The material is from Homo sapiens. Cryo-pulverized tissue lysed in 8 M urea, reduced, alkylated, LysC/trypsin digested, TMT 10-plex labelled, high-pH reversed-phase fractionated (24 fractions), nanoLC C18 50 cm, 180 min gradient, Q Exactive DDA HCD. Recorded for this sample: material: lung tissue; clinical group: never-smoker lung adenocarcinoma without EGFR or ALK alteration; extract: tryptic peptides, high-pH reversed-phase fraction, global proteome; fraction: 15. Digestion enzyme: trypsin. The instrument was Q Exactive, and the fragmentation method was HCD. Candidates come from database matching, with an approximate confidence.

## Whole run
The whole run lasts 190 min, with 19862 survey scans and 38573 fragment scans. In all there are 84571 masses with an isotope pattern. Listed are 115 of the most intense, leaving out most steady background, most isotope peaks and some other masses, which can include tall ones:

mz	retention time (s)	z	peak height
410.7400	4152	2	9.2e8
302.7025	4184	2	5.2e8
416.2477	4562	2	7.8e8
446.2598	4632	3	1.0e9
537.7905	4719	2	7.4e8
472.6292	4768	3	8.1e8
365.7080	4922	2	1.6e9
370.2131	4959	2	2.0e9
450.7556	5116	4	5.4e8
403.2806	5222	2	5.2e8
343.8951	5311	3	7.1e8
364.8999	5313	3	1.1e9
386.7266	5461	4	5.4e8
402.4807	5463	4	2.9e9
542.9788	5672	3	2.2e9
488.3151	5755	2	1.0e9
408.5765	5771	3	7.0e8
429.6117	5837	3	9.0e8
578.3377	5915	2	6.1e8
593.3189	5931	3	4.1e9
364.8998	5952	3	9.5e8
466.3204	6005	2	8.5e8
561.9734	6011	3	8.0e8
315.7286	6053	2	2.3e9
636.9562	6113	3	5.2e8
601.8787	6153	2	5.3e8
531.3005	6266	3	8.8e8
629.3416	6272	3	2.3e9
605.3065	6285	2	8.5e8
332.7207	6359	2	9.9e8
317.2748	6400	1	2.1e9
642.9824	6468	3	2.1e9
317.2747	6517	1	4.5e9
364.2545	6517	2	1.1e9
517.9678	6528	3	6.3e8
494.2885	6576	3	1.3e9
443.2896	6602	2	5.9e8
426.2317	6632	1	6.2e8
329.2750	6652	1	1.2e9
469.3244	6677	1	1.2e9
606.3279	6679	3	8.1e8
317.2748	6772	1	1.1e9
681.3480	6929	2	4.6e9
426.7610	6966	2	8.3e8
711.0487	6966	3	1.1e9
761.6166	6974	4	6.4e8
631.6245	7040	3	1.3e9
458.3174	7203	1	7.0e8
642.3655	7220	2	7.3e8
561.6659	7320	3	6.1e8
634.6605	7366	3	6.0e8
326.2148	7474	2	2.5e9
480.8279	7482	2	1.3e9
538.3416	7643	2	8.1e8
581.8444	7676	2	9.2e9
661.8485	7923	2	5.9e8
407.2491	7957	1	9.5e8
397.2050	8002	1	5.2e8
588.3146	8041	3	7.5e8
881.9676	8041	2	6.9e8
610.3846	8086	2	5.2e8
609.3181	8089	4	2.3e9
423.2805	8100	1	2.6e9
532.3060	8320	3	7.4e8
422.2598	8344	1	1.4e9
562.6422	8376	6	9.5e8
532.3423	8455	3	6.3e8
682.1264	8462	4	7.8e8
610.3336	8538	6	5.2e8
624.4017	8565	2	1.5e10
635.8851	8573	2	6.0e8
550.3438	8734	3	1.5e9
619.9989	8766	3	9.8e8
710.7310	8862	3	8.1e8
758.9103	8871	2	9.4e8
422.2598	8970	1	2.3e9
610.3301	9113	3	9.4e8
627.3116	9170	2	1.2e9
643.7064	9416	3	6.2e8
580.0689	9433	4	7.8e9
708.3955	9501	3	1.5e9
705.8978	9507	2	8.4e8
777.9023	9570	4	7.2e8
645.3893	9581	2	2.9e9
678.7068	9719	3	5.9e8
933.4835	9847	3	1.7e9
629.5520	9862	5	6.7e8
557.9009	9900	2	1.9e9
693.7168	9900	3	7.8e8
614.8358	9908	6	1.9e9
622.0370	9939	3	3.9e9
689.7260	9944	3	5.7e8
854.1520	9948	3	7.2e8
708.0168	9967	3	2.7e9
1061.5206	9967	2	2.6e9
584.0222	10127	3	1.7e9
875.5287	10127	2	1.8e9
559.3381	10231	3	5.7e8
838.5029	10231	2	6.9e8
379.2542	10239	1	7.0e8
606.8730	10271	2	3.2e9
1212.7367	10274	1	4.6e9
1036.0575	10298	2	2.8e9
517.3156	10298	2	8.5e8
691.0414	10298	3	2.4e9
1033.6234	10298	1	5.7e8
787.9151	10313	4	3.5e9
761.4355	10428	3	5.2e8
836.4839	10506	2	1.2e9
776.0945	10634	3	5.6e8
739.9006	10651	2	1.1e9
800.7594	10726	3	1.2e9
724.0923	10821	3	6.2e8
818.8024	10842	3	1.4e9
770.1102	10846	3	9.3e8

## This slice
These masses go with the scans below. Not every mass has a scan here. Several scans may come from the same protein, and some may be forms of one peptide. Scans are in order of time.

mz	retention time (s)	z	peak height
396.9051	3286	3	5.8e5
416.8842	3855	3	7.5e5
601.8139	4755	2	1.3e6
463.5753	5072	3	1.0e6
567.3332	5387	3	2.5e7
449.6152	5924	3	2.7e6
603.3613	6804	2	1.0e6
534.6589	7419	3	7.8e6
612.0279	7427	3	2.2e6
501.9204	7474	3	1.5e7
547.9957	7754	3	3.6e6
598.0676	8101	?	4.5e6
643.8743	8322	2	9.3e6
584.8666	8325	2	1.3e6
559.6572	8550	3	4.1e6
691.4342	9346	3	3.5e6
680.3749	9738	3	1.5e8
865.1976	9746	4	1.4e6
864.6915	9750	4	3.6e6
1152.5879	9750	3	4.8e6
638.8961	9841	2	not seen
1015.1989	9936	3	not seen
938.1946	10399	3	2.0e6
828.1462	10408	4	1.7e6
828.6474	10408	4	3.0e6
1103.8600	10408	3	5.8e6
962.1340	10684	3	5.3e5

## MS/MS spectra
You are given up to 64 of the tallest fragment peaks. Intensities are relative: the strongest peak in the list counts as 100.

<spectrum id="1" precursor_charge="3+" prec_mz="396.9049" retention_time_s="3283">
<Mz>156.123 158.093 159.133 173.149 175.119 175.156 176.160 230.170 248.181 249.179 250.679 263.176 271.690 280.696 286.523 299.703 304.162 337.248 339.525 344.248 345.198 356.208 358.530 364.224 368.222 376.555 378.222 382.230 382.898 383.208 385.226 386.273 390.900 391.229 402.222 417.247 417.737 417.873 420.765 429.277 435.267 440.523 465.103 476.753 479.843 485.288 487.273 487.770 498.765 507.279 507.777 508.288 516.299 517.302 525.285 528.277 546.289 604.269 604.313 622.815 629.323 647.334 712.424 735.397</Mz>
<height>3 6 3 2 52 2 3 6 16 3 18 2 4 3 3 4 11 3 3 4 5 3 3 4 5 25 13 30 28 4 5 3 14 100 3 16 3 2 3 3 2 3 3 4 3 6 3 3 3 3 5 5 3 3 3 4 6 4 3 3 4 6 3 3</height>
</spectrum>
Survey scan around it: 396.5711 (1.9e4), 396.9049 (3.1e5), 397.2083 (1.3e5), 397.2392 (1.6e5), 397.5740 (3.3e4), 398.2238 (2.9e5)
Identified fragments: [(175.119, "y1"), (304.162, "y2"), (417.247, "y3"), (546.289, "y4"), (647.334, "y5"), (402.222, "y6²⁺"), (386.273, "b1"), (271.690, "b2²⁺"), (158.093, "y1-NH3"), (528.277, "y4-H2O"), (629.323, "y5-H2O"), (263.176, "b2-NH3²⁺"), (378.222, "b4-NH3²⁺"), (390.900, "precursor-H2O³⁺"), (391.229, "precursor-NH3³⁺"), (230.170, "whole tag")]
Top candidate: (tmt)-RRTELER (99%)
Source protein: Periplakin (PPL, O60437)

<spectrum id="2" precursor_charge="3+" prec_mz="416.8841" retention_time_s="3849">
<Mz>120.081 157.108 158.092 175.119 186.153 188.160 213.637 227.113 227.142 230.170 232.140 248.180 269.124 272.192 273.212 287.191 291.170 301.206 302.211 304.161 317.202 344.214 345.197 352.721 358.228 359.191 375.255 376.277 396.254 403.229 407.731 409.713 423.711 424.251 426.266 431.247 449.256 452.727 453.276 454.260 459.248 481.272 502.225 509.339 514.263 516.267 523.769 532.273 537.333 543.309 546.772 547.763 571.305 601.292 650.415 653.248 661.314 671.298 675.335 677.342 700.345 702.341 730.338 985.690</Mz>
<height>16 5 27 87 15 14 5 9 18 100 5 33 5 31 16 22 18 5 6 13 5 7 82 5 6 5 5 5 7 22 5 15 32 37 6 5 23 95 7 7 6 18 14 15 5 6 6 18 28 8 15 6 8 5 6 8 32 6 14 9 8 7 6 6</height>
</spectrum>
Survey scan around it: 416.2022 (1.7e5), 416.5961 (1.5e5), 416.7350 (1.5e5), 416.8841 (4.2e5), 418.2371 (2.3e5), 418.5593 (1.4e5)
Identified fragments: [(175.119, "y1"), (304.161, "y2"), (403.229, "y3"), (532.273, "y4"), (661.314, "y5"), (452.727, "y7²⁺"), (345.197, "b1"), (359.191, "b4²⁺"), (423.711, "b5²⁺"), (157.108, "y1-H2O"), (158.092, "y1-NH3"), (514.263, "y4-H2O"), (571.305, "b3-NH3"), (700.345, "b4-NH3"), (317.202, "a1"), (502.225, "internal-SREE"), (230.170, "whole tag")]
Top candidate: (tmt)-DSREEVER (99%)
Source protein: Guanine nucleotide-binding protein-like 1 (GNL1, P36915)

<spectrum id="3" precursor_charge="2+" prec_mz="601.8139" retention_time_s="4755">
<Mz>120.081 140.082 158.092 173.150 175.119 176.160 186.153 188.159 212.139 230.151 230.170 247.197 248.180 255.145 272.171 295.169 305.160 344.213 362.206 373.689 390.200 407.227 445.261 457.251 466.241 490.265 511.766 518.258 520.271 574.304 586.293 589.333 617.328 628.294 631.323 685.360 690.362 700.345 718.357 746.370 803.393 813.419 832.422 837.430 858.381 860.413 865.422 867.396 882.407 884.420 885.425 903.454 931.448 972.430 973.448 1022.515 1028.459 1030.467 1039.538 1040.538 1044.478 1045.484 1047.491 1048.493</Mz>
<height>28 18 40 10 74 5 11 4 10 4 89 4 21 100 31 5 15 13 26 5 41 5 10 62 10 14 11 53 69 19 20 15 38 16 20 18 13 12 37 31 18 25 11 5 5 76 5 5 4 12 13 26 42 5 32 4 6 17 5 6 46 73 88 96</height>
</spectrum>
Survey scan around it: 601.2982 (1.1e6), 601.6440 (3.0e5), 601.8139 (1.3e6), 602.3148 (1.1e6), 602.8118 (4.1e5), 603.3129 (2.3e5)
Identified fragments: [(175.119, "y1"), (272.171, "y2"), (457.251, "y5"), (586.293, "y6"), (685.360, "y7"), (813.419, "y8"), (390.200, "b1"), (518.258, "b2"), (617.328, "b3"), (746.370, "b4"), (803.393, "b5"), (860.413, "b6"), (931.448, "b7"), (158.092, "y1-NH3"), (255.145, "y2-NH3"), (362.206, "a1"), (490.265, "a2"), (589.333, "a3"), (832.422, "a6"), (903.454, "a7"), (230.170, "whole tag")]
Top candidate: (tmt)-C(cam)QVEGGAPR (99%)
Source protein: Intercellular adhesion molecule 1 (ICAM1, P05362)

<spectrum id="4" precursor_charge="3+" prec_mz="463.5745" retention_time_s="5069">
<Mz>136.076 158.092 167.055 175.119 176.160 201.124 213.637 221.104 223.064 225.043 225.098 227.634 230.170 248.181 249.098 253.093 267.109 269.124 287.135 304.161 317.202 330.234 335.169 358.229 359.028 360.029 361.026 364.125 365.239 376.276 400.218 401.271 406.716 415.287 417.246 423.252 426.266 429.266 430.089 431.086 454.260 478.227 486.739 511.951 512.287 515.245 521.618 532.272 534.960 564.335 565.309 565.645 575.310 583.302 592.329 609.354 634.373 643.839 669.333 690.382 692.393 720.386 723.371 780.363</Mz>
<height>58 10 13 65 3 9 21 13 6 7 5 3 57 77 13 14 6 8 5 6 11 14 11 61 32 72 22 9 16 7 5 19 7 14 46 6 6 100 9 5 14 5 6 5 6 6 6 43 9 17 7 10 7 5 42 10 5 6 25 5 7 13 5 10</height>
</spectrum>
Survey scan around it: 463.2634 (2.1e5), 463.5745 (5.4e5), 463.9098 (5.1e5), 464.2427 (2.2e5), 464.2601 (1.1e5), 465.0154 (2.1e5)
Identified fragments: [(175.119, "y1"), (304.161, "y2"), (417.246, "y3"), (532.272, "y4"), (669.333, "y5"), (335.169, "y5²⁺"), (358.229, "b1"), (429.266, "b2"), (592.329, "b3"), (720.386, "b4"), (486.739, "b6²⁺"), (158.092, "y1-NH3"), (287.135, "y2-NH3"), (400.218, "y3-NH3"), (515.245, "y4-NH3"), (780.363, "y6-NH3"), (478.227, "b6-NH3²⁺"), (330.234, "a1"), (401.271, "a2"), (564.335, "a3"), (692.393, "a4"), (225.098, "internal-HD-CO"), (253.093, "internal-HD"), (136.076, "imm. Y"), (230.170, "whole tag")]
Top candidate: (tmt)-QAYQHDLER (99%)
Source protein: Rho guanine nucleotide exchange factor 18 (ARHGEF18, Q6ZSZ5)

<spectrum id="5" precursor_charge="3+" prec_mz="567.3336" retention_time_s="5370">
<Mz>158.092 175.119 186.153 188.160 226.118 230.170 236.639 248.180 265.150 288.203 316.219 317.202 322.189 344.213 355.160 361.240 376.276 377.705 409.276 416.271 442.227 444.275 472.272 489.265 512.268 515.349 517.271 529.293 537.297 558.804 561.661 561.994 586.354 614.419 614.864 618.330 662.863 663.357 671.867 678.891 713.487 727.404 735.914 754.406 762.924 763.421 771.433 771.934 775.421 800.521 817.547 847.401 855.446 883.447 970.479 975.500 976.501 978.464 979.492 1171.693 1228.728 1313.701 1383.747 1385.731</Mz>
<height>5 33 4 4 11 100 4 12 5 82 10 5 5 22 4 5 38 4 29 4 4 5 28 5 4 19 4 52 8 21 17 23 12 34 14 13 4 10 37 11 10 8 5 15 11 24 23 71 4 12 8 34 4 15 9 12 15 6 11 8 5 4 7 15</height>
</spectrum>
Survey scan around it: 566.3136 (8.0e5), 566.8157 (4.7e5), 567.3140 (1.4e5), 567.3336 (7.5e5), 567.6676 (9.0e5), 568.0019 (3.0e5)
Identified fragments: [(376.276, "y1"), (817.547, "y5"), (409.276, "y5²⁺"), (1171.693, "y8"), (586.354, "y8²⁺"), (1228.728, "y9"), (614.864, "y9²⁺"), (678.891, "y10²⁺"), (344.213, "b1"), (472.272, "b2"), (529.293, "b3"), (754.406, "b5"), (883.447, "b6"), (970.479, "b7"), (662.863, "b10²⁺"), (515.349, "y2-NH3"), (614.419, "y3-NH3"), (713.487, "y4-NH3"), (800.521, "y5-NH3"), (512.268, "b3-NH3"), (316.219, "a1"), (444.275, "a2"), (561.661, "precursor-NH3³⁺"), (355.160, "internal-PQE"), (230.170, "whole tag"), (561.994, "precursor-NH3³⁺+i")]
Top candidate: (tmt)-NQGPQESVVRK(tmt) (99%)
Source protein: Periplakin (PPL, O60437)

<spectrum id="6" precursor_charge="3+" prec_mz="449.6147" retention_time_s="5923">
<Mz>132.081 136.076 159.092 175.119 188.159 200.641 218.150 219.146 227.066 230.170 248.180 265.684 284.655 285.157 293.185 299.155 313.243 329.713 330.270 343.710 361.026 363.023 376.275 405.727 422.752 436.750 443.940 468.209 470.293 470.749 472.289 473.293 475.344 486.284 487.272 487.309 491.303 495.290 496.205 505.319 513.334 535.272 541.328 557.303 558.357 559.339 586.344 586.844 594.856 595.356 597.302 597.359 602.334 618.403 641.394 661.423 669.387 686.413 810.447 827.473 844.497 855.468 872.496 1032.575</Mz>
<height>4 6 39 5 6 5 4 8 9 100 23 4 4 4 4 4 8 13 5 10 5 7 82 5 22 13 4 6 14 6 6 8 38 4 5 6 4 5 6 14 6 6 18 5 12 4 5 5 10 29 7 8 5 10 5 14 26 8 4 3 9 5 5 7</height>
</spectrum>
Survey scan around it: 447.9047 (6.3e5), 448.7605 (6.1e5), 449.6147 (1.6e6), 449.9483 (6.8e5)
Identified fragments: [(376.275, "y1"), (475.344, "y2"), (661.423, "y3"), (558.357, "b3"), (686.413, "b4"), (343.710, "b4²⁺"), (872.496, "b5"), (436.750, "b5²⁺"), (486.284, "b6²⁺"), (470.293, "b2-NH3"), (541.328, "b3-NH3"), (669.387, "b4-NH3"), (855.468, "b5-NH3"), (844.497, "a5"), (443.940, "precursor-NH3³⁺"), (159.092, "imm. W"), (230.170, "whole tag")]
Top candidate: (tmt)-RTAQWVK(tmt) (95%)
Source protein: Dehydrogenase/reductase SDR family member 9 (DHRS9, Q9BPW9)

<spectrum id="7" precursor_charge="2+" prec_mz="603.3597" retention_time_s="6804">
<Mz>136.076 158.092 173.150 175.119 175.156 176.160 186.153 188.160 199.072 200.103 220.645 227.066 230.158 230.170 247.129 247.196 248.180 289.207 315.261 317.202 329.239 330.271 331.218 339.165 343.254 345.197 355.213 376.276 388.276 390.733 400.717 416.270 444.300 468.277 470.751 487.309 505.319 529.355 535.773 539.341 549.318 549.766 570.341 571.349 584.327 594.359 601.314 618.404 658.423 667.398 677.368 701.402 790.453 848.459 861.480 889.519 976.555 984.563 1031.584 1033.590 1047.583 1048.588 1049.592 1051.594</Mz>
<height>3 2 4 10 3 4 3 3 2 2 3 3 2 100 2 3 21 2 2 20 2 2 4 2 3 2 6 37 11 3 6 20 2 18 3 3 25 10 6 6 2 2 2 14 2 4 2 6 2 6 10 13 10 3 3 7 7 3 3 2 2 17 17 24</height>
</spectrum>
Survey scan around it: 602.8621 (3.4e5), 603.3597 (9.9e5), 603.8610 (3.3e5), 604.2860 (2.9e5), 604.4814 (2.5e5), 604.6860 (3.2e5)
Identified fragments: [(376.276, "y1"), (505.319, "y2"), (677.368, "y4"), (790.453, "y5"), (889.519, "y6"), (317.202, "b1"), (416.270, "b2"), (529.355, "b3"), (701.402, "b5"), (487.309, "y2-H2O"), (289.207, "a1"), (388.276, "a2"), (594.359, "precursor-H2O²⁺"), (230.170, "whole tag")]
Top candidate: (tmt)-SVLGDEK(tmt) (95%)
Source protein: Citron Rho-interacting kinase (CIT, O14578)

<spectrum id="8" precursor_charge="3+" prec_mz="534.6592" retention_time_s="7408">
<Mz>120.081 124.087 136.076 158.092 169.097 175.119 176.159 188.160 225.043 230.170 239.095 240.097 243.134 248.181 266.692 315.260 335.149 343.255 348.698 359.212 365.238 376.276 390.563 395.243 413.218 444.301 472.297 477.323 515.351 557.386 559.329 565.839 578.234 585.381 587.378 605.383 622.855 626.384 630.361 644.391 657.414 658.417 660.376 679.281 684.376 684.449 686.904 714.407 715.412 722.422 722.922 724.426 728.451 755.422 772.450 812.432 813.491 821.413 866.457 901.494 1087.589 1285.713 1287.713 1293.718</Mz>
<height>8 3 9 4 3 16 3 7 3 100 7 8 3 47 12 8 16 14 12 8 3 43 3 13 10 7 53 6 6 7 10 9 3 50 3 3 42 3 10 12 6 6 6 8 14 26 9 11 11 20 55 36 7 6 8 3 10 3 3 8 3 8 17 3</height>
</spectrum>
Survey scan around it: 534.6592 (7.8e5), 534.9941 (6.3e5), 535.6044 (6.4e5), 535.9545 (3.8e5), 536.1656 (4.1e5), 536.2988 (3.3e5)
Identified fragments: [(376.276, "y1"), (266.692, "y2²⁺"), (395.243, "y4²⁺"), (565.839, "y7²⁺"), (630.361, "y8²⁺"), (343.255, "b1"), (472.297, "b2"), (585.381, "b3"), (684.449, "b4"), (813.491, "b5"), (515.351, "y2-NH3"), (644.391, "y3-NH3"), (772.450, "y4-NH3"), (901.494, "y5-NH3"), (315.260, "a1"), (444.301, "a2"), (557.386, "a3"), (230.170, "whole tag")]
Top candidate: (tmt)-LELVEQERK(tmt) (99%)
Source protein: Periplakin (PPL, O60437)

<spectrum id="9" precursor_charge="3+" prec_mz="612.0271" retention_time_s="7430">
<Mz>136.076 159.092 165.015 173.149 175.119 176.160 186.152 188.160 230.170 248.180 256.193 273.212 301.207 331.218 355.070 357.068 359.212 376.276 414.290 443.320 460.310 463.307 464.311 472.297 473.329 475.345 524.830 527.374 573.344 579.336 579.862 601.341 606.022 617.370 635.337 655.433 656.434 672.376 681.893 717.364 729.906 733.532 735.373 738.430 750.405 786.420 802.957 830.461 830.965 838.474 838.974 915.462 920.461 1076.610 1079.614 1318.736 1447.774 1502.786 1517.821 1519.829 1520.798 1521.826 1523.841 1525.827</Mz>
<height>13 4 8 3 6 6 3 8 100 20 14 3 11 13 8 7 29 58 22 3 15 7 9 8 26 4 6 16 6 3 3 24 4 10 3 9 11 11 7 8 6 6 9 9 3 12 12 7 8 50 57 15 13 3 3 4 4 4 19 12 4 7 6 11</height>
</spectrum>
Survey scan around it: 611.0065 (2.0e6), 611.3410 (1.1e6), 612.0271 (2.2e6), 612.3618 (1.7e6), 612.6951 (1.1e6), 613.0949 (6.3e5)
Identified fragments: [(376.276, "y1"), (733.532, "y2"), (460.310, "y3²⁺"), (524.830, "y4²⁺"), (617.370, "y6²⁺"), (681.893, "y7²⁺"), (738.430, "y8²⁺"), (359.212, "b1"), (472.297, "b2"), (601.341, "b3"), (672.376, "b4"), (786.420, "b5"), (915.462, "b6"), (729.906, "b8²⁺"), (331.218, "a1"), (573.344, "a3"), (606.022, "precursor-H2O³⁺"), (159.092, "imm. W"), (230.170, "whole tag")]
Top candidate: (tmt)-EIEANEWK(tmt)K(tmt) (99%)
Source protein: Transforming acidic coiled-coil-containing protein 1 (TACC1, O75410)

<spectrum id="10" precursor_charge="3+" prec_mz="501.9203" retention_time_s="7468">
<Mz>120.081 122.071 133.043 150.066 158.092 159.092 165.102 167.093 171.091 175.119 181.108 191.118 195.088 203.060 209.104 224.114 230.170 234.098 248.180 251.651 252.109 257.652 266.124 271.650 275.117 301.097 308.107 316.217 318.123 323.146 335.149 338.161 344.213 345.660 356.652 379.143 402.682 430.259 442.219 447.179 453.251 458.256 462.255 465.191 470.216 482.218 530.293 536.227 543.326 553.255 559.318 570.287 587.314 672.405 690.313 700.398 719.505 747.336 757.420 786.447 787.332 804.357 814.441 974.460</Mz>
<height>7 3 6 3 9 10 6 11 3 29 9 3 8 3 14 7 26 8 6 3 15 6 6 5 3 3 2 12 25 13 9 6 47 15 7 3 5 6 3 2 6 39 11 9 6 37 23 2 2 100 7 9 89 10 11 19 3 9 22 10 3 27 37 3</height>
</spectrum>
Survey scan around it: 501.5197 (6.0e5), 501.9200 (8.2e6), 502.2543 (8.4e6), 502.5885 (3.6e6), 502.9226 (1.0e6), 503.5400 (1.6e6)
Identified fragments: [(175.119, "y1"), (335.149, "y2"), (482.218, "y3"), (553.255, "y4"), (690.313, "y5"), (345.660, "y5²⁺"), (747.336, "y6"), (804.357, "y7"), (402.682, "y7²⁺"), (974.460, "y9"), (344.213, "b1"), (530.293, "b2"), (587.314, "b3"), (700.398, "b4"), (757.420, "b5"), (814.441, "b6"), (158.092, "y1-NH3"), (318.123, "y2-NH3"), (465.191, "y3-NH3"), (536.227, "y4-NH3"), (787.332, "y7-NH3"), (570.287, "b3-NH3"), (316.217, "a1"), (559.318, "a3"), (672.405, "a4"), (786.447, "a6"), (167.093, "internal-GH-CO"), (181.108, "internal-HA-CO"), (195.088, "internal-GH"), (209.104, "internal-HA"), (252.109, "internal-GGH"), (266.124, "internal-GHA"), (308.107, "internal-FC(cam)"), (323.146, "internal-GGHA"), (379.143, "internal-AFC(cam)"), (120.081, "imm. F"), (133.043, "imm. C(cam)"), (159.092, "imm. W"), (230.170, "whole tag")]
Top candidate: (tmt)-NWGLGGHAFC(cam)R (99%)
Source protein: Coagulation factor XII (F12, P00748)

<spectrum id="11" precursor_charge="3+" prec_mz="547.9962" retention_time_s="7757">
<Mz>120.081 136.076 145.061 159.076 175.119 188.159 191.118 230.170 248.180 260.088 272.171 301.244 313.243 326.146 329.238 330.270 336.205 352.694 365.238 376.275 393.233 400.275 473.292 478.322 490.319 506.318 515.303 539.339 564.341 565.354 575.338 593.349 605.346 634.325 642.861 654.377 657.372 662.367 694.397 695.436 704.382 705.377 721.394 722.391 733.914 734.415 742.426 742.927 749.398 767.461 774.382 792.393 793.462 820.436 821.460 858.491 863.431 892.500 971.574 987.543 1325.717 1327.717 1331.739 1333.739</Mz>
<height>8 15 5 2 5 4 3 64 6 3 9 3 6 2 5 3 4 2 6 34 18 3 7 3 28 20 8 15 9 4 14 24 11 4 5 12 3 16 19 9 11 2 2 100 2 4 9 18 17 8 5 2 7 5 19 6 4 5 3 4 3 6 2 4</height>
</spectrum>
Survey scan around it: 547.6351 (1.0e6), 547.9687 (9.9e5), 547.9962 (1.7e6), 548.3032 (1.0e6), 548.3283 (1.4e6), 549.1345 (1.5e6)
Identified fragments: [(376.275, "y1"), (539.339, "y2"), (858.491, "y5"), (971.574, "y6"), (564.341, "y7²⁺"), (657.372, "y9²⁺"), (329.238, "b1"), (400.275, "b2"), (515.303, "b3"), (336.205, "b4²⁺"), (654.377, "b4-NH3"), (767.461, "b5-NH3"), (987.543, "b7-NH3"), (301.244, "a1"), (136.076, "imm. Y"), (230.170, "whole tag")]
Top candidate: (tmt)-VADRLYGVYK(tmt) (99%)
Source protein: Sorting nexin-4 (SNX4, O95219)
Looks chimeric with: (tmt)-YLSEVASGDNK(tmt) [z=3] - y2 490.319, b2 506.318, b3 593.349, y3 605.346, y4 662.367, b4 722.391, y5 749.398, y6 820.436, b5 821.460, b6 892.500

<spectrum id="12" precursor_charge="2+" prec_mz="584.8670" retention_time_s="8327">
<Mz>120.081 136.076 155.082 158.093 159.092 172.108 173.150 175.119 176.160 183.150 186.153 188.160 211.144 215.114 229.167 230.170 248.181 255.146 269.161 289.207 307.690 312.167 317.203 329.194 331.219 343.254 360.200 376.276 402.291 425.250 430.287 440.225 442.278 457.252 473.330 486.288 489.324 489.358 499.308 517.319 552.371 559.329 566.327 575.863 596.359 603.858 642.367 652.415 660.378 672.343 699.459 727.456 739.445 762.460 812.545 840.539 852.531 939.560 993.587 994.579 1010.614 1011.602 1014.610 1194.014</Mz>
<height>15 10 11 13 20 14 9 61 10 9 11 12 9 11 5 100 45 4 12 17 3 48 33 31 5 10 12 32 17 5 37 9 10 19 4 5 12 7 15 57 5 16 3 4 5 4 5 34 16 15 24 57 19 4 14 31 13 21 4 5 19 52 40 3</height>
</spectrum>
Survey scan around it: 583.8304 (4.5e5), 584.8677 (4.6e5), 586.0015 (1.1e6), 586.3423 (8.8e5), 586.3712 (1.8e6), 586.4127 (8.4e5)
Identified fragments: [(175.119, "y1"), (329.194, "y3"), (442.278, "y4"), (652.415, "y6"), (739.445, "y7"), (852.531, "y8"), (317.203, "b1"), (430.287, "b2"), (517.319, "b3"), (727.456, "b5"), (840.539, "b6"), (158.093, "y1-NH3"), (215.114, "y2-NH3"), (312.167, "y3-NH3"), (425.250, "y4-NH3"), (499.308, "b3-H2O"), (596.359, "b4-H2O"), (289.207, "a1"), (402.291, "a2"), (489.324, "a3"), (699.459, "a5"), (812.545, "a6"), (575.863, "precursor-H2O²⁺"), (155.082, "internal-PG"), (183.150, "internal-PI-CO"), (211.144, "internal-PI"), (230.170, "whole tag")]
Top candidate: (tmt)-SLSPILPGR (99%)
Source protein: Rho guanine nucleotide exchange factor 18 (ARHGEF18, Q6ZSZ5)

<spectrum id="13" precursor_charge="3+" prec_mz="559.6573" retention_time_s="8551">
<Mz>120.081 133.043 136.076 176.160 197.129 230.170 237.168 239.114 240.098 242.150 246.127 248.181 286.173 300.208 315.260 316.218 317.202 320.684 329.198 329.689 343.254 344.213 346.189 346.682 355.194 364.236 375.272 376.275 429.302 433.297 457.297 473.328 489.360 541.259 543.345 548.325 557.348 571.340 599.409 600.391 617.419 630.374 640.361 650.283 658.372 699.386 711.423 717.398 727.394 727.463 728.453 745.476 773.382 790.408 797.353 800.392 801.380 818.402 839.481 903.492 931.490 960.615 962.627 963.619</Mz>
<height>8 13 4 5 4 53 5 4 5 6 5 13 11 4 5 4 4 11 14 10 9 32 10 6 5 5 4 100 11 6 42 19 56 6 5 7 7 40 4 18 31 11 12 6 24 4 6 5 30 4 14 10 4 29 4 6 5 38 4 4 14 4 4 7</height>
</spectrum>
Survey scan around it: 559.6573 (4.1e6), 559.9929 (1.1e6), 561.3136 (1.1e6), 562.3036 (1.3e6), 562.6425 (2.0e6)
Identified fragments: no assignments
Top candidate: no peptide assigned

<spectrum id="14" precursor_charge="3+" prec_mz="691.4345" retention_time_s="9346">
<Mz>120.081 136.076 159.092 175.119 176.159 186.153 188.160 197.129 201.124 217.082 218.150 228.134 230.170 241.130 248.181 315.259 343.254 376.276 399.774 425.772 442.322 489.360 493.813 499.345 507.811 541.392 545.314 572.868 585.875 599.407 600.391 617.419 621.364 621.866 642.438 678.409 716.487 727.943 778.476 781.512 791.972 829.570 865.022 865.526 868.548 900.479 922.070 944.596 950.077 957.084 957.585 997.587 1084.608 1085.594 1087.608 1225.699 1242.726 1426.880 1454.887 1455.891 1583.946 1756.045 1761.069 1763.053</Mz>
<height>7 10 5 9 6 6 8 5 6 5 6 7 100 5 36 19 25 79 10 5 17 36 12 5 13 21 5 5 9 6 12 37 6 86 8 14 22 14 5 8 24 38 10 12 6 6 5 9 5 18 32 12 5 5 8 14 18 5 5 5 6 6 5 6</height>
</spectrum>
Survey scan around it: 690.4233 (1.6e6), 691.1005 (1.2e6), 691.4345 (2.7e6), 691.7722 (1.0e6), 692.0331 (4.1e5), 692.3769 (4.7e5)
Identified fragments: [(376.276, "y1"), (489.360, "y2"), (617.419, "y3"), (716.487, "y4"), (829.570, "y5"), (944.596, "y6"), (865.022, "y13²⁺"), (343.254, "b1"), (442.322, "b2"), (541.392, "b3"), (642.438, "b4"), (399.774, "b5²⁺"), (507.811, "b7²⁺"), (1242.726, "b9"), (621.866, "b9²⁺"), (678.409, "b10²⁺"), (1454.887, "b11"), (727.943, "b11²⁺"), (791.972, "b12²⁺"), (599.407, "y3-H2O"), (600.391, "y3-NH3"), (781.512, "b5-NH3"), (868.548, "b6-NH3"), (997.587, "b7-NH3"), (1225.699, "b9-NH3"), (315.259, "a1"), (1426.880, "a11"), (201.124, "internal-VT"), (217.082, "internal-SE"), (228.134, "internal-VQ"), (230.170, "whole tag"), (865.526, "y13²⁺+i"), (1455.891, "b11+i")]
Top candidate: (tmt)-IVVTRSEIDLVQIK(tmt) picked at isotope +1 (99%)
Source protein: Annexin A7 (ANXA7, P20073)

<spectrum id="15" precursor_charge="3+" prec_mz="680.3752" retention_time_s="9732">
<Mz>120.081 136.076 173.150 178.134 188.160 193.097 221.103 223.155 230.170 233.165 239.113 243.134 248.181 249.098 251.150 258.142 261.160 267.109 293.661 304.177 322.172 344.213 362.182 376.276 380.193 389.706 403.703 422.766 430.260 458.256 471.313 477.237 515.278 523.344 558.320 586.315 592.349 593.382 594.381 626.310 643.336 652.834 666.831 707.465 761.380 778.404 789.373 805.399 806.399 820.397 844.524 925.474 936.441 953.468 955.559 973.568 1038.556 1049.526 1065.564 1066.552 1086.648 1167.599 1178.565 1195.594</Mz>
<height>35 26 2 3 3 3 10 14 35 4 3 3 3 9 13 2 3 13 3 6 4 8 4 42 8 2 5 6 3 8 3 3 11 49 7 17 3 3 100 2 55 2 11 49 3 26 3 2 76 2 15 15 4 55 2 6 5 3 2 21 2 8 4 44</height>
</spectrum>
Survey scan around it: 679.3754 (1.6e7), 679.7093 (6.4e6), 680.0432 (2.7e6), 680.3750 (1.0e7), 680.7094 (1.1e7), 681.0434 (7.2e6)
Identified fragments: [(376.276, "y1"), (523.344, "y2"), (594.381, "y3"), (707.465, "y4"), (844.524, "y5"), (422.766, "y5²⁺"), (973.568, "y6"), (1086.648, "y7"), (344.213, "b1"), (458.256, "b2"), (515.278, "b3"), (586.315, "b4"), (643.336, "b5"), (806.399, "b6"), (953.468, "b7"), (1066.552, "b8"), (1195.594, "b9"), (666.831, "b10²⁺"), (955.559, "y6-H2O"), (626.310, "b5-NH3"), (789.373, "b6-NH3"), (936.441, "b7-NH3"), (1049.526, "b8-NH3"), (1178.565, "b9-NH3"), (430.260, "a2"), (558.320, "a4"), (778.404, "a6"), (925.474, "a7"), (1038.556, "a8"), (1167.599, "a9"), (223.155, "internal-HL-CO"), (233.165, "internal-FL-CO"), (239.113, "internal-EH-CO"), (243.134, "internal-LE"), (249.098, "internal-EH-H2O"), (251.150, "internal-HL"), (261.160, "internal-FL"), (267.109, "internal-EH"), (362.182, "internal-LEH-H2O"), (380.193, "internal-LEH"), (120.081, "imm. F"), (136.076, "imm. Y"), (230.170, "whole tag")]
Top candidate: (tmt)-NNGAGYFLEHLAFK(tmt) (99%)
Source protein: Cytochrome b-c1 complex subunit 1, mitochondrial (UQCRC1, P31930)

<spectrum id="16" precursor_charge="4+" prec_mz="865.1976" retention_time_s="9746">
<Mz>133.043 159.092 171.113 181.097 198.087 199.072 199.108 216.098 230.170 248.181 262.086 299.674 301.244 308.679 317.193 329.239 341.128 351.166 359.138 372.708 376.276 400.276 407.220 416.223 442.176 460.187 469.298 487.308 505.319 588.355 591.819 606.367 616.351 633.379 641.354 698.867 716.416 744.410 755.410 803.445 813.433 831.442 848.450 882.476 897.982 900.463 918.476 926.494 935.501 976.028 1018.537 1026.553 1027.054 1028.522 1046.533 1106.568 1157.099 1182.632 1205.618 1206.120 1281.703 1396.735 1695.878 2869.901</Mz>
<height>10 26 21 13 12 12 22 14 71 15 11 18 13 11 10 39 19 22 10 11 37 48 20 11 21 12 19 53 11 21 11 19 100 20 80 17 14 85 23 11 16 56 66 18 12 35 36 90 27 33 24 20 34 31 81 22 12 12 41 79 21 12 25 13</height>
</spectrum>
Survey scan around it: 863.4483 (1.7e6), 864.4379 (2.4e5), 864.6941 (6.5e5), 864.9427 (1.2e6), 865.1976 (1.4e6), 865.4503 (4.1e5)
Identified fragments: [(376.276, "y1"), (505.319, "y2"), (606.367, "y3"), (882.476, "y5"), (1182.632, "y8"), (591.819, "y8²⁺"), (1281.703, "y9"), (641.354, "y9²⁺"), (1396.735, "y10"), (698.867, "y10²⁺"), (755.410, "y11²⁺"), (1695.878, "y12"), (848.450, "y12²⁺"), (897.982, "y13²⁺"), (926.494, "y14²⁺"), (976.028, "y15²⁺"), (1026.553, "y16²⁺"), (1106.568, "y17²⁺"), (1157.099, "y18²⁺"), (1205.618, "y19²⁺"), (329.239, "b1"), (400.276, "b2"), (487.308, "b3"), (616.351, "b4"), (744.410, "b5"), (831.442, "b6"), (918.476, "b7"), (1046.533, "b8"), (588.355, "y3-H2O"), (469.298, "b3-H2O"), (813.433, "b6-H2O"), (900.463, "b7-H2O"), (1028.522, "b8-H2O"), (301.244, "a1"), (716.416, "a5"), (803.445, "a6"), (1018.537, "a8"), (171.113, "internal-PT-CO"), (181.097, "internal-PT-H2O"), (198.087, "internal-QS-H2O"), (199.108, "internal-PT"), (216.098, "internal-QS"), (262.086, "internal-TC(cam)"), (341.128, "internal-PTC(cam)-H2O"), (359.138, "internal-PTC(cam)"), (460.187, "internal-PTC(cam)T"), (133.043, "imm. C(cam)"), (159.092, "imm. W"), (230.170, "whole tag"), (1027.054, "y16²⁺+i"), (1206.120, "y19²⁺+i")]
Top candidate: (tmt)-VASEQSSQPTC(cam)TVGVWIDVGSRFETEK(tmt) picked at isotope +2 (99%)
Source protein: Cytochrome b-c1 complex subunit 1, mitochondrial (UQCRC1, P31930)

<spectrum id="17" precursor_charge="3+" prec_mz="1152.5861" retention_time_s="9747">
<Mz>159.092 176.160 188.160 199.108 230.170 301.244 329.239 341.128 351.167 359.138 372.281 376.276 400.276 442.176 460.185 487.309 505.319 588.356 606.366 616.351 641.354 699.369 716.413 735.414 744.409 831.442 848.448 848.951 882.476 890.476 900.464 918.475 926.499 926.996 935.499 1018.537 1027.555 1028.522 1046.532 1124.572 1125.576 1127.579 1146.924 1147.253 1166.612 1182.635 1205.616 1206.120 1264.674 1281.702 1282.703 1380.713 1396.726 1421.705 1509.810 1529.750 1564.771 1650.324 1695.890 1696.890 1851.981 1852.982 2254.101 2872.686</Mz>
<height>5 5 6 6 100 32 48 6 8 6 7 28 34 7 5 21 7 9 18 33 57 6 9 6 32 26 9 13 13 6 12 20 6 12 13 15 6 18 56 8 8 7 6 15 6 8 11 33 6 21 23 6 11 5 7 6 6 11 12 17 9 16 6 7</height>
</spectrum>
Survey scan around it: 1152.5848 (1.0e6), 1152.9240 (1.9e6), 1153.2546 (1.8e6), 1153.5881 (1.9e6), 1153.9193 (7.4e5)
Identified fragments: [(376.276, "y1"), (505.319, "y2"), (606.366, "y3"), (735.414, "y4"), (882.476, "y5"), (1182.635, "y8"), (1281.702, "y9"), (641.354, "y9²⁺"), (1396.726, "y10"), (1509.810, "y11"), (1695.890, "y12"), (848.448, "y12²⁺"), (1851.981, "y14"), (926.499, "y14²⁺"), (1205.616, "y19²⁺"), (329.239, "b1"), (400.276, "b2"), (487.309, "b3"), (616.351, "b4"), (744.409, "b5"), (831.442, "b6"), (918.475, "b7"), (1046.532, "b8"), (588.356, "y3-H2O"), (1264.674, "y9-NH3"), (900.464, "b7-H2O"), (1028.522, "b8-H2O"), (1125.576, "b9-H2O"), (301.244, "a1"), (372.281, "a2"), (716.413, "a5"), (890.476, "a7"), (1018.537, "a8"), (1146.924, "precursor-NH3³⁺"), (199.108, "internal-PT"), (341.128, "internal-PTC(cam)-H2O"), (359.138, "internal-PTC(cam)"), (460.185, "internal-PTC(cam)T"), (159.092, "imm. W"), (230.170, "whole tag"), (848.951, "y12²⁺+i"), (926.996, "y14²⁺+i"), (1147.253, "precursor-NH3³⁺+i"), (1282.703, "y9+i"), (1696.890, "y12+i"), (1852.982, "y14+i")]
Top candidate: (tmt)-VASEQSSQPTC(cam)TVGVWIDVGSRFETEK(tmt) (99%)
Source protein: Cytochrome b-c1 complex subunit 1, mitochondrial (UQCRC1, P31930)

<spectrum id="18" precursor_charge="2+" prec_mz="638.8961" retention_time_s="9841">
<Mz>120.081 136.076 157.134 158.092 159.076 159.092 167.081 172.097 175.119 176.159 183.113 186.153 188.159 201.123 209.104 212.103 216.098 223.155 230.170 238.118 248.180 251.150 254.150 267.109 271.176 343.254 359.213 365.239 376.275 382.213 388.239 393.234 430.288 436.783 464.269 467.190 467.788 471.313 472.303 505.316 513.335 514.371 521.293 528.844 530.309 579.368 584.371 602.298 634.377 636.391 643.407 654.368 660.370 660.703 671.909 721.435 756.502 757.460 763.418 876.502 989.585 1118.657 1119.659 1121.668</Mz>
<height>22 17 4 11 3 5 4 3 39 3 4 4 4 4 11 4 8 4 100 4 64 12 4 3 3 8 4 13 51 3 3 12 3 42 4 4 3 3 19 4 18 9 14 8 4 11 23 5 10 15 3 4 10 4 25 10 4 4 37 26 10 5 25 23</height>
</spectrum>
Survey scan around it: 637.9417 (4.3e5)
Identified fragments: [(175.119, "y1"), (514.371, "y4"), (756.502, "y6"), (393.234, "b1"), (521.293, "b2"), (634.377, "b3"), (763.418, "b4"), (876.502, "b5"), (989.585, "b6"), (158.092, "y1-NH3"), (271.176, "y2-NH3"), (365.239, "a1"), (136.076, "imm. Y"), (230.170, "whole tag")]
Top candidate: (tmt)-YQIELLLR (99%)
Source protein: Periplakin (PPL, O60437)

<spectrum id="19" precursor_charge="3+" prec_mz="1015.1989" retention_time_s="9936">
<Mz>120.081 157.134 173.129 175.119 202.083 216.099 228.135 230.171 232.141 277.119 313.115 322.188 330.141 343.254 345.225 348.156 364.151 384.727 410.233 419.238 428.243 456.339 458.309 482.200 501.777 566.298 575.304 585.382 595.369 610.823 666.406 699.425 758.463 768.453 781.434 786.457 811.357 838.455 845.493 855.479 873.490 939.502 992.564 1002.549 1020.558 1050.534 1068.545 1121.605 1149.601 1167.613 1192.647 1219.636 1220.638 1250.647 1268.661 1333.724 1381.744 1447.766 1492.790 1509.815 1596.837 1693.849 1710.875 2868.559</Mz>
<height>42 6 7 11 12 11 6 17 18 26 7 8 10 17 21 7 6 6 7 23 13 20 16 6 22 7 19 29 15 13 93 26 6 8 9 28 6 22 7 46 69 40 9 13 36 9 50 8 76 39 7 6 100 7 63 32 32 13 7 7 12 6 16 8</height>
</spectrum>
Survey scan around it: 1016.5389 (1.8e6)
Identified fragments: [(175.119, "y1"), (232.141, "y2"), (345.225, "y3"), (458.309, "y4"), (595.369, "y5"), (666.406, "y6"), (781.434, "y7"), (838.455, "y8"), (939.502, "y9"), (1068.545, "y10"), (1167.613, "y11"), (1268.661, "y12"), (1381.744, "y13"), (1509.815, "y14"), (1596.837, "y15"), (1710.875, "y16"), (343.254, "b1"), (456.339, "b2"), (585.382, "b3"), (699.425, "b4"), (786.457, "b5"), (873.490, "b6"), (1020.558, "b7"), (1149.601, "b8"), (1220.638, "b9"), (1333.724, "b10"), (1447.766, "b11"), (1050.534, "y10-H2O"), (575.304, "y11-H2O²⁺"), (1250.647, "y12-H2O"), (1492.790, "y14-NH3"), (1693.849, "y16-NH3"), (768.453, "b5-H2O"), (855.479, "b6-H2O"), (1002.549, "b7-H2O"), (758.463, "a5"), (845.493, "a6"), (992.564, "a7"), (1121.605, "a8"), (1192.647, "a9"), (202.083, "internal-NS"), (216.099, "internal-SQ"), (228.135, "internal-IN"), (277.119, "internal-FE"), (322.188, "internal-AHI"), (330.141, "internal-NSQ"), (348.156, "internal-FEA"), (364.151, "internal-SFE"), (120.081, "imm. F"), (230.171, "whole tag")]
Top candidate: (tmt)-LLENSSFEAINSQLTVETGDAHIIGR (99%)
Source protein: Repressor of RNA polymerase III transcription MAF1 homolog (MAF1, Q9H063)

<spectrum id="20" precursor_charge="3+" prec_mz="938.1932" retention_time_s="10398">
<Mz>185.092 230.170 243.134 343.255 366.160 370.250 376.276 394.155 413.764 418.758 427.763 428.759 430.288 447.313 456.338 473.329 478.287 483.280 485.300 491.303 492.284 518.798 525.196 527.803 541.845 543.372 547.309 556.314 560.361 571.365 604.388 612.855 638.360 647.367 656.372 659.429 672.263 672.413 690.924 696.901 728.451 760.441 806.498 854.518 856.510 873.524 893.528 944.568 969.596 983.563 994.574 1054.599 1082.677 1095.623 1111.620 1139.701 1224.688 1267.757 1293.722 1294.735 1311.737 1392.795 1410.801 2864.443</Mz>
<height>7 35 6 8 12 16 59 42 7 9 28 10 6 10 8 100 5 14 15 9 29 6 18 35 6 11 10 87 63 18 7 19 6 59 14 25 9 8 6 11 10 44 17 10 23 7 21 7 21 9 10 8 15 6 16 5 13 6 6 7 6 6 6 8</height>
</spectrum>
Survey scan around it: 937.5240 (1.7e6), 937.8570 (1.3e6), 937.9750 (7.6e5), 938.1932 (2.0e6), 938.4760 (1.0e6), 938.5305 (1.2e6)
Identified fragments: [(376.276, "y1"), (473.329, "y2"), (560.361, "y3"), (659.429, "y4"), (806.498, "y5"), (893.528, "y6"), (994.574, "y7"), (1095.623, "y8"), (343.255, "b1"), (456.338, "b2"), (571.365, "b3"), (854.518, "b6-CH4SO"), (983.563, "b7-CH4SO"), (1054.599, "b8-CH4SO"), (1111.620, "b9-CH4SO"), (1311.737, "b11-CH4SO"), (1410.801, "b12-CH4SO"), (543.372, "a3"), (230.170, "whole tag")]
Top candidate: (tmt)-LIDM(ox)LSEAGLSVIETTSFVSPK(tmt) picked at isotope +1 (90%)
Source protein: Hydroxymethylglutaryl-CoA lyase, mitochondrial (HMGCL, P35914)

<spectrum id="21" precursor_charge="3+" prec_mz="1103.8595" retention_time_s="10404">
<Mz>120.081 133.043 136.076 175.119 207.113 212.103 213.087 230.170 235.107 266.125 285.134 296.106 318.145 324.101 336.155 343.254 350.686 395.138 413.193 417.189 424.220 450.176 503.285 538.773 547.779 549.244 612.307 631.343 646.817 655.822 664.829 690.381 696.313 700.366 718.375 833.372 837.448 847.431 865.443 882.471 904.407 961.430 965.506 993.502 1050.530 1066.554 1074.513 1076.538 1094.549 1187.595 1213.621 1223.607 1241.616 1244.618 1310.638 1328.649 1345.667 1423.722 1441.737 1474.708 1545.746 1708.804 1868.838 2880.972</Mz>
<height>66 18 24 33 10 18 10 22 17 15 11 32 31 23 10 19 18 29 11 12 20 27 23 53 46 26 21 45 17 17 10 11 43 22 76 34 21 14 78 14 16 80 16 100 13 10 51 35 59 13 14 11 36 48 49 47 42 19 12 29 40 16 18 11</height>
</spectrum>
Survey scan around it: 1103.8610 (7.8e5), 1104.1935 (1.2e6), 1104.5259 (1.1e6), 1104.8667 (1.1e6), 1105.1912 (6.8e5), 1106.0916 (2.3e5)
Identified fragments: [(175.119, "y1"), (450.176, "y3"), (549.244, "y4"), (696.313, "y5"), (833.372, "y6"), (417.189, "y6²⁺"), (904.407, "y7"), (961.430, "y8"), (1074.513, "y9"), (1187.595, "y10"), (1244.618, "y11"), (1345.667, "y12"), (1474.708, "y13"), (1545.746, "y14"), (1708.804, "y15"), (1868.838, "y16"), (343.254, "b1"), (503.285, "b2"), (631.343, "b3"), (718.375, "b4"), (865.443, "b5"), (993.502, "b6"), (1094.549, "b7"), (1241.616, "b8"), (1328.649, "b9"), (1441.737, "b10"), (664.829, "y12-NH3²⁺"), (700.366, "b4-H2O"), (847.431, "b5-H2O"), (1076.538, "b7-H2O"), (1223.607, "b8-H2O"), (1310.638, "b9-H2O"), (1423.722, "b10-H2O"), (690.381, "a4"), (837.448, "a5"), (965.506, "a6"), (1066.554, "a7"), (1213.621, "a8"), (207.113, "internal-SF-CO"), (235.107, "internal-SF"), (266.125, "internal-GAH"), (285.134, "internal-HF"), (296.106, "internal-C(cam)Y-CO"), (318.145, "internal-TFS-H2O"), (324.101, "internal-C(cam)Y"), (336.155, "internal-TFS"), (395.138, "internal-C(cam)YA"), (413.193, "internal-GAHF"), (120.081, "imm. F"), (133.043, "imm. C(cam)"), (136.076, "imm. Y"), (230.170, "whole tag")]
Top candidate: (tmt)-LC(cam)QSFQTFSIC(cam)YAETGLLGAHFVC(cam)DR (99%)
Source protein: Cytochrome b-c1 complex subunit 1, mitochondrial (UQCRC1, P31930)

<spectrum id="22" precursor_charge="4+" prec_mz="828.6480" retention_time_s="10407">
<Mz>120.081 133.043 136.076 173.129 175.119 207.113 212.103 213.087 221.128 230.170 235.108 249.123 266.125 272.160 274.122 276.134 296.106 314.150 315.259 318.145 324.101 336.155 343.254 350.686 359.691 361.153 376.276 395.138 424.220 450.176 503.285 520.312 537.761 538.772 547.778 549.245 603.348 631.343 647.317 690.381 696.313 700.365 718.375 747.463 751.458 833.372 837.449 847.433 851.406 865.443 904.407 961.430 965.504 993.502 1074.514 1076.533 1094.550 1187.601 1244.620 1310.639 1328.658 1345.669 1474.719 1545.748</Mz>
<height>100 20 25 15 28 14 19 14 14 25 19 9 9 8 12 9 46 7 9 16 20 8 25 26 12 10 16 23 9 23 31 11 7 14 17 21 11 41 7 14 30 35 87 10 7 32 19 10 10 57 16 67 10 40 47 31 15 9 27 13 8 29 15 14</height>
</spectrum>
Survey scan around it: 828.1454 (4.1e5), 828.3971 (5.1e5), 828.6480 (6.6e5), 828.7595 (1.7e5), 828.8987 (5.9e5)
Identified fragments: [(175.119, "y1"), (450.176, "y3"), (549.245, "y4"), (696.313, "y5"), (833.372, "y6"), (904.407, "y7"), (961.430, "y8"), (1074.514, "y9"), (537.761, "y9²⁺"), (1187.601, "y10"), (1244.620, "y11"), (1345.669, "y12"), (1474.719, "y13"), (1545.748, "y14"), (343.254, "b1"), (503.285, "b2"), (631.343, "b3"), (718.375, "b4"), (865.443, "b5"), (993.502, "b6"), (1094.550, "b7"), (1328.658, "b9"), (700.365, "b4-H2O"), (847.433, "b5-H2O"), (1076.533, "b7-H2O"), (1310.639, "b9-H2O"), (315.259, "a1"), (603.348, "a3"), (690.381, "a4"), (837.449, "a5"), (965.504, "a6"), (207.113, "internal-SF-CO"), (221.128, "internal-TF-CO"), (235.108, "internal-SF"), (249.123, "internal-TF"), (266.125, "internal-GAH"), (272.160, "internal-TGL"), (274.122, "internal-IC(cam)"), (276.134, "internal-FQ"), (296.106, "internal-C(cam)Y-CO"), (318.145, "internal-TFS-H2O"), (324.101, "internal-C(cam)Y"), (336.155, "internal-TFS"), (361.153, "internal-SIC(cam)"), (395.138, "internal-C(cam)YA"), (120.081, "imm. F"), (133.043, "imm. C(cam)"), (136.076, "imm. Y"), (230.170, "whole tag")]
Top candidate: (tmt)-LC(cam)QSFQTFSIC(cam)YAETGLLGAHFVC(cam)DR picked at isotope +2 (99%)
Source protein: Cytochrome b-c1 complex subunit 1, mitochondrial (UQCRC1, P31930)

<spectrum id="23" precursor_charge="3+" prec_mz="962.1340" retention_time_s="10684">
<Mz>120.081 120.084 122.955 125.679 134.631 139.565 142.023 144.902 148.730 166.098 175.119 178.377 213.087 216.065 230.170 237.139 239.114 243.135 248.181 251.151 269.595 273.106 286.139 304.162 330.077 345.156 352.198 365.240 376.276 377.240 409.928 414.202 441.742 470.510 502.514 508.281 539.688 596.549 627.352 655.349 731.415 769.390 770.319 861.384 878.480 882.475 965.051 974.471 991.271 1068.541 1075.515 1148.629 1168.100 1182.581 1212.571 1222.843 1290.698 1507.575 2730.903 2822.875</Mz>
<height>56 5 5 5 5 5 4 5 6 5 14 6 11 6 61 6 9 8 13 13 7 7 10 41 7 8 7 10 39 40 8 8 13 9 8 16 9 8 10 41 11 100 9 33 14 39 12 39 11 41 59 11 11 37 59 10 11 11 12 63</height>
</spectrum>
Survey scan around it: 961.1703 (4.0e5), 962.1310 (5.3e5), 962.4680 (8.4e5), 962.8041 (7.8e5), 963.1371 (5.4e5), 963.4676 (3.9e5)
Identified fragments: [(175.119, "y1"), (304.162, "y2"), (861.384, "y6"), (974.471, "y7"), (1075.515, "y8"), (1212.571, "y9"), (377.240, "b1"), (508.281, "b2"), (655.349, "b3"), (769.390, "b4"), (882.475, "b5"), (1068.541, "b7"), (1182.581, "b9"), (627.352, "a3"), (239.114, "internal-HT"), (243.135, "internal-EL"), (251.151, "internal-LH"), (352.198, "internal-LHT"), (414.202, "internal-NIAD"), (120.081, "imm. F"), (230.170, "whole tag")]
Top candidate: (tmt)-FMFNIADGGFTELHTLWQNEER (99%)
Source protein: Chromodomain-helicase-DNA-binding protein 5 (CHD5, Q8TDI0) (or a close relative)

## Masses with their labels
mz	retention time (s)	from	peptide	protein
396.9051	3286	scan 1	(tmt)-RRTELER	PPL
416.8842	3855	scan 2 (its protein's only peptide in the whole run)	(tmt)-DSREEVER	GNL1 (rests on one peptide)
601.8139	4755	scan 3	(tmt)-C(cam)QVEGGAPR	ICAM1
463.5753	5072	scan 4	(tmt)-QAYQHDLER	ARHGEF18
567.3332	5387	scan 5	(tmt)-NQGPQESVVRK(tmt)	PPL
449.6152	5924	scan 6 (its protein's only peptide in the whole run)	(tmt)-RTAQWVK(tmt)	DHRS9 (rests on one peptide)
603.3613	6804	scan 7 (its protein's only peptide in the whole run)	(tmt)-SVLGDEK(tmt)	CIT (rests on one peptide)
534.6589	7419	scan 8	(tmt)-LELVEQERK(tmt)	PPL
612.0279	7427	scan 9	(tmt)-EIEANEWK(tmt)K(tmt)	TACC1
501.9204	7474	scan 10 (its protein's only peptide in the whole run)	(tmt)-NWGLGGHAFC(cam)R	F12 (rests on one peptide)
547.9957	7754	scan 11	(tmt)-VADRLYGVYK(tmt)	SNX4
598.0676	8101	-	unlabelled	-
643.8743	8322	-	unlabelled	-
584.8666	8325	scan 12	(tmt)-SLSPILPGR	ARHGEF18
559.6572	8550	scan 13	unlabelled	-
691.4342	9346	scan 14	(tmt)-IVVTRSEIDLVQIK(tmt) picked at isotope +1	ANXA7
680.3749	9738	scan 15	(tmt)-NNGAGYFLEHLAFK(tmt)	UQCRC1
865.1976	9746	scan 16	(tmt)-VASEQSSQPTC(cam)TVGVWIDVGSRFETEK(tmt) picked at isotope +2	UQCRC1
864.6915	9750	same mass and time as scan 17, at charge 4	(tmt)-VASEQSSQPTC(cam)TVGVWIDVGSRFETEK(tmt)	UQCRC1
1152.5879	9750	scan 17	(tmt)-VASEQSSQPTC(cam)TVGVWIDVGSRFETEK(tmt)	UQCRC1
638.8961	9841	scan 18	(tmt)-YQIELLLR	PPL
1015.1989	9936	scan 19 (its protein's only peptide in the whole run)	(tmt)-LLENSSFEAINSQLTVETGDAHIIGR	MAF1 (rests on one peptide)
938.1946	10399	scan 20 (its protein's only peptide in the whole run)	(tmt)-LIDM(ox)LSEAGLSVIETTSFVSPK(tmt) picked at isotope +1	HMGCL (rests on one peptide)
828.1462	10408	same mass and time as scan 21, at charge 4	(tmt)-LC(cam)QSFQTFSIC(cam)YAETGLLGAHFVC(cam)DR	UQCRC1
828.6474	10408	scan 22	(tmt)-LC(cam)QSFQTFSIC(cam)YAETGLLGAHFVC(cam)DR picked at isotope +2	UQCRC1
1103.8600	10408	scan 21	(tmt)-LC(cam)QSFQTFSIC(cam)YAETGLLGAHFVC(cam)DR	UQCRC1
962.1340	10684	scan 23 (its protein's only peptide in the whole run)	(tmt)-FMFNIADGGFTELHTLWQNEER	CHD5 (or a close relative) (rests on one peptide)

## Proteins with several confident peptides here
- Scans 1, 5, 8 and 18: 4 peptides of Periplakin (PPL, O60437). These scans cover residues 355-362, 925-935, 1193-1201 and 1395-1401 of its 1756 residues.
- Scans 4 and 12: 2 peptides of Rho guanine nucleotide exchange factor 18 (ARHGEF18, Q6ZSZ5). These scans cover residues 1114-1122 and 1289-1297 of its 1361 residues.
- Scans 15, 16, 17, 21 and 22: 3 peptides of Cytochrome b-c1 complex subunit 1, mitochondrial (UQCRC1, P31930). These scans cover residues 59-99 and 337-362 of its 480 residues.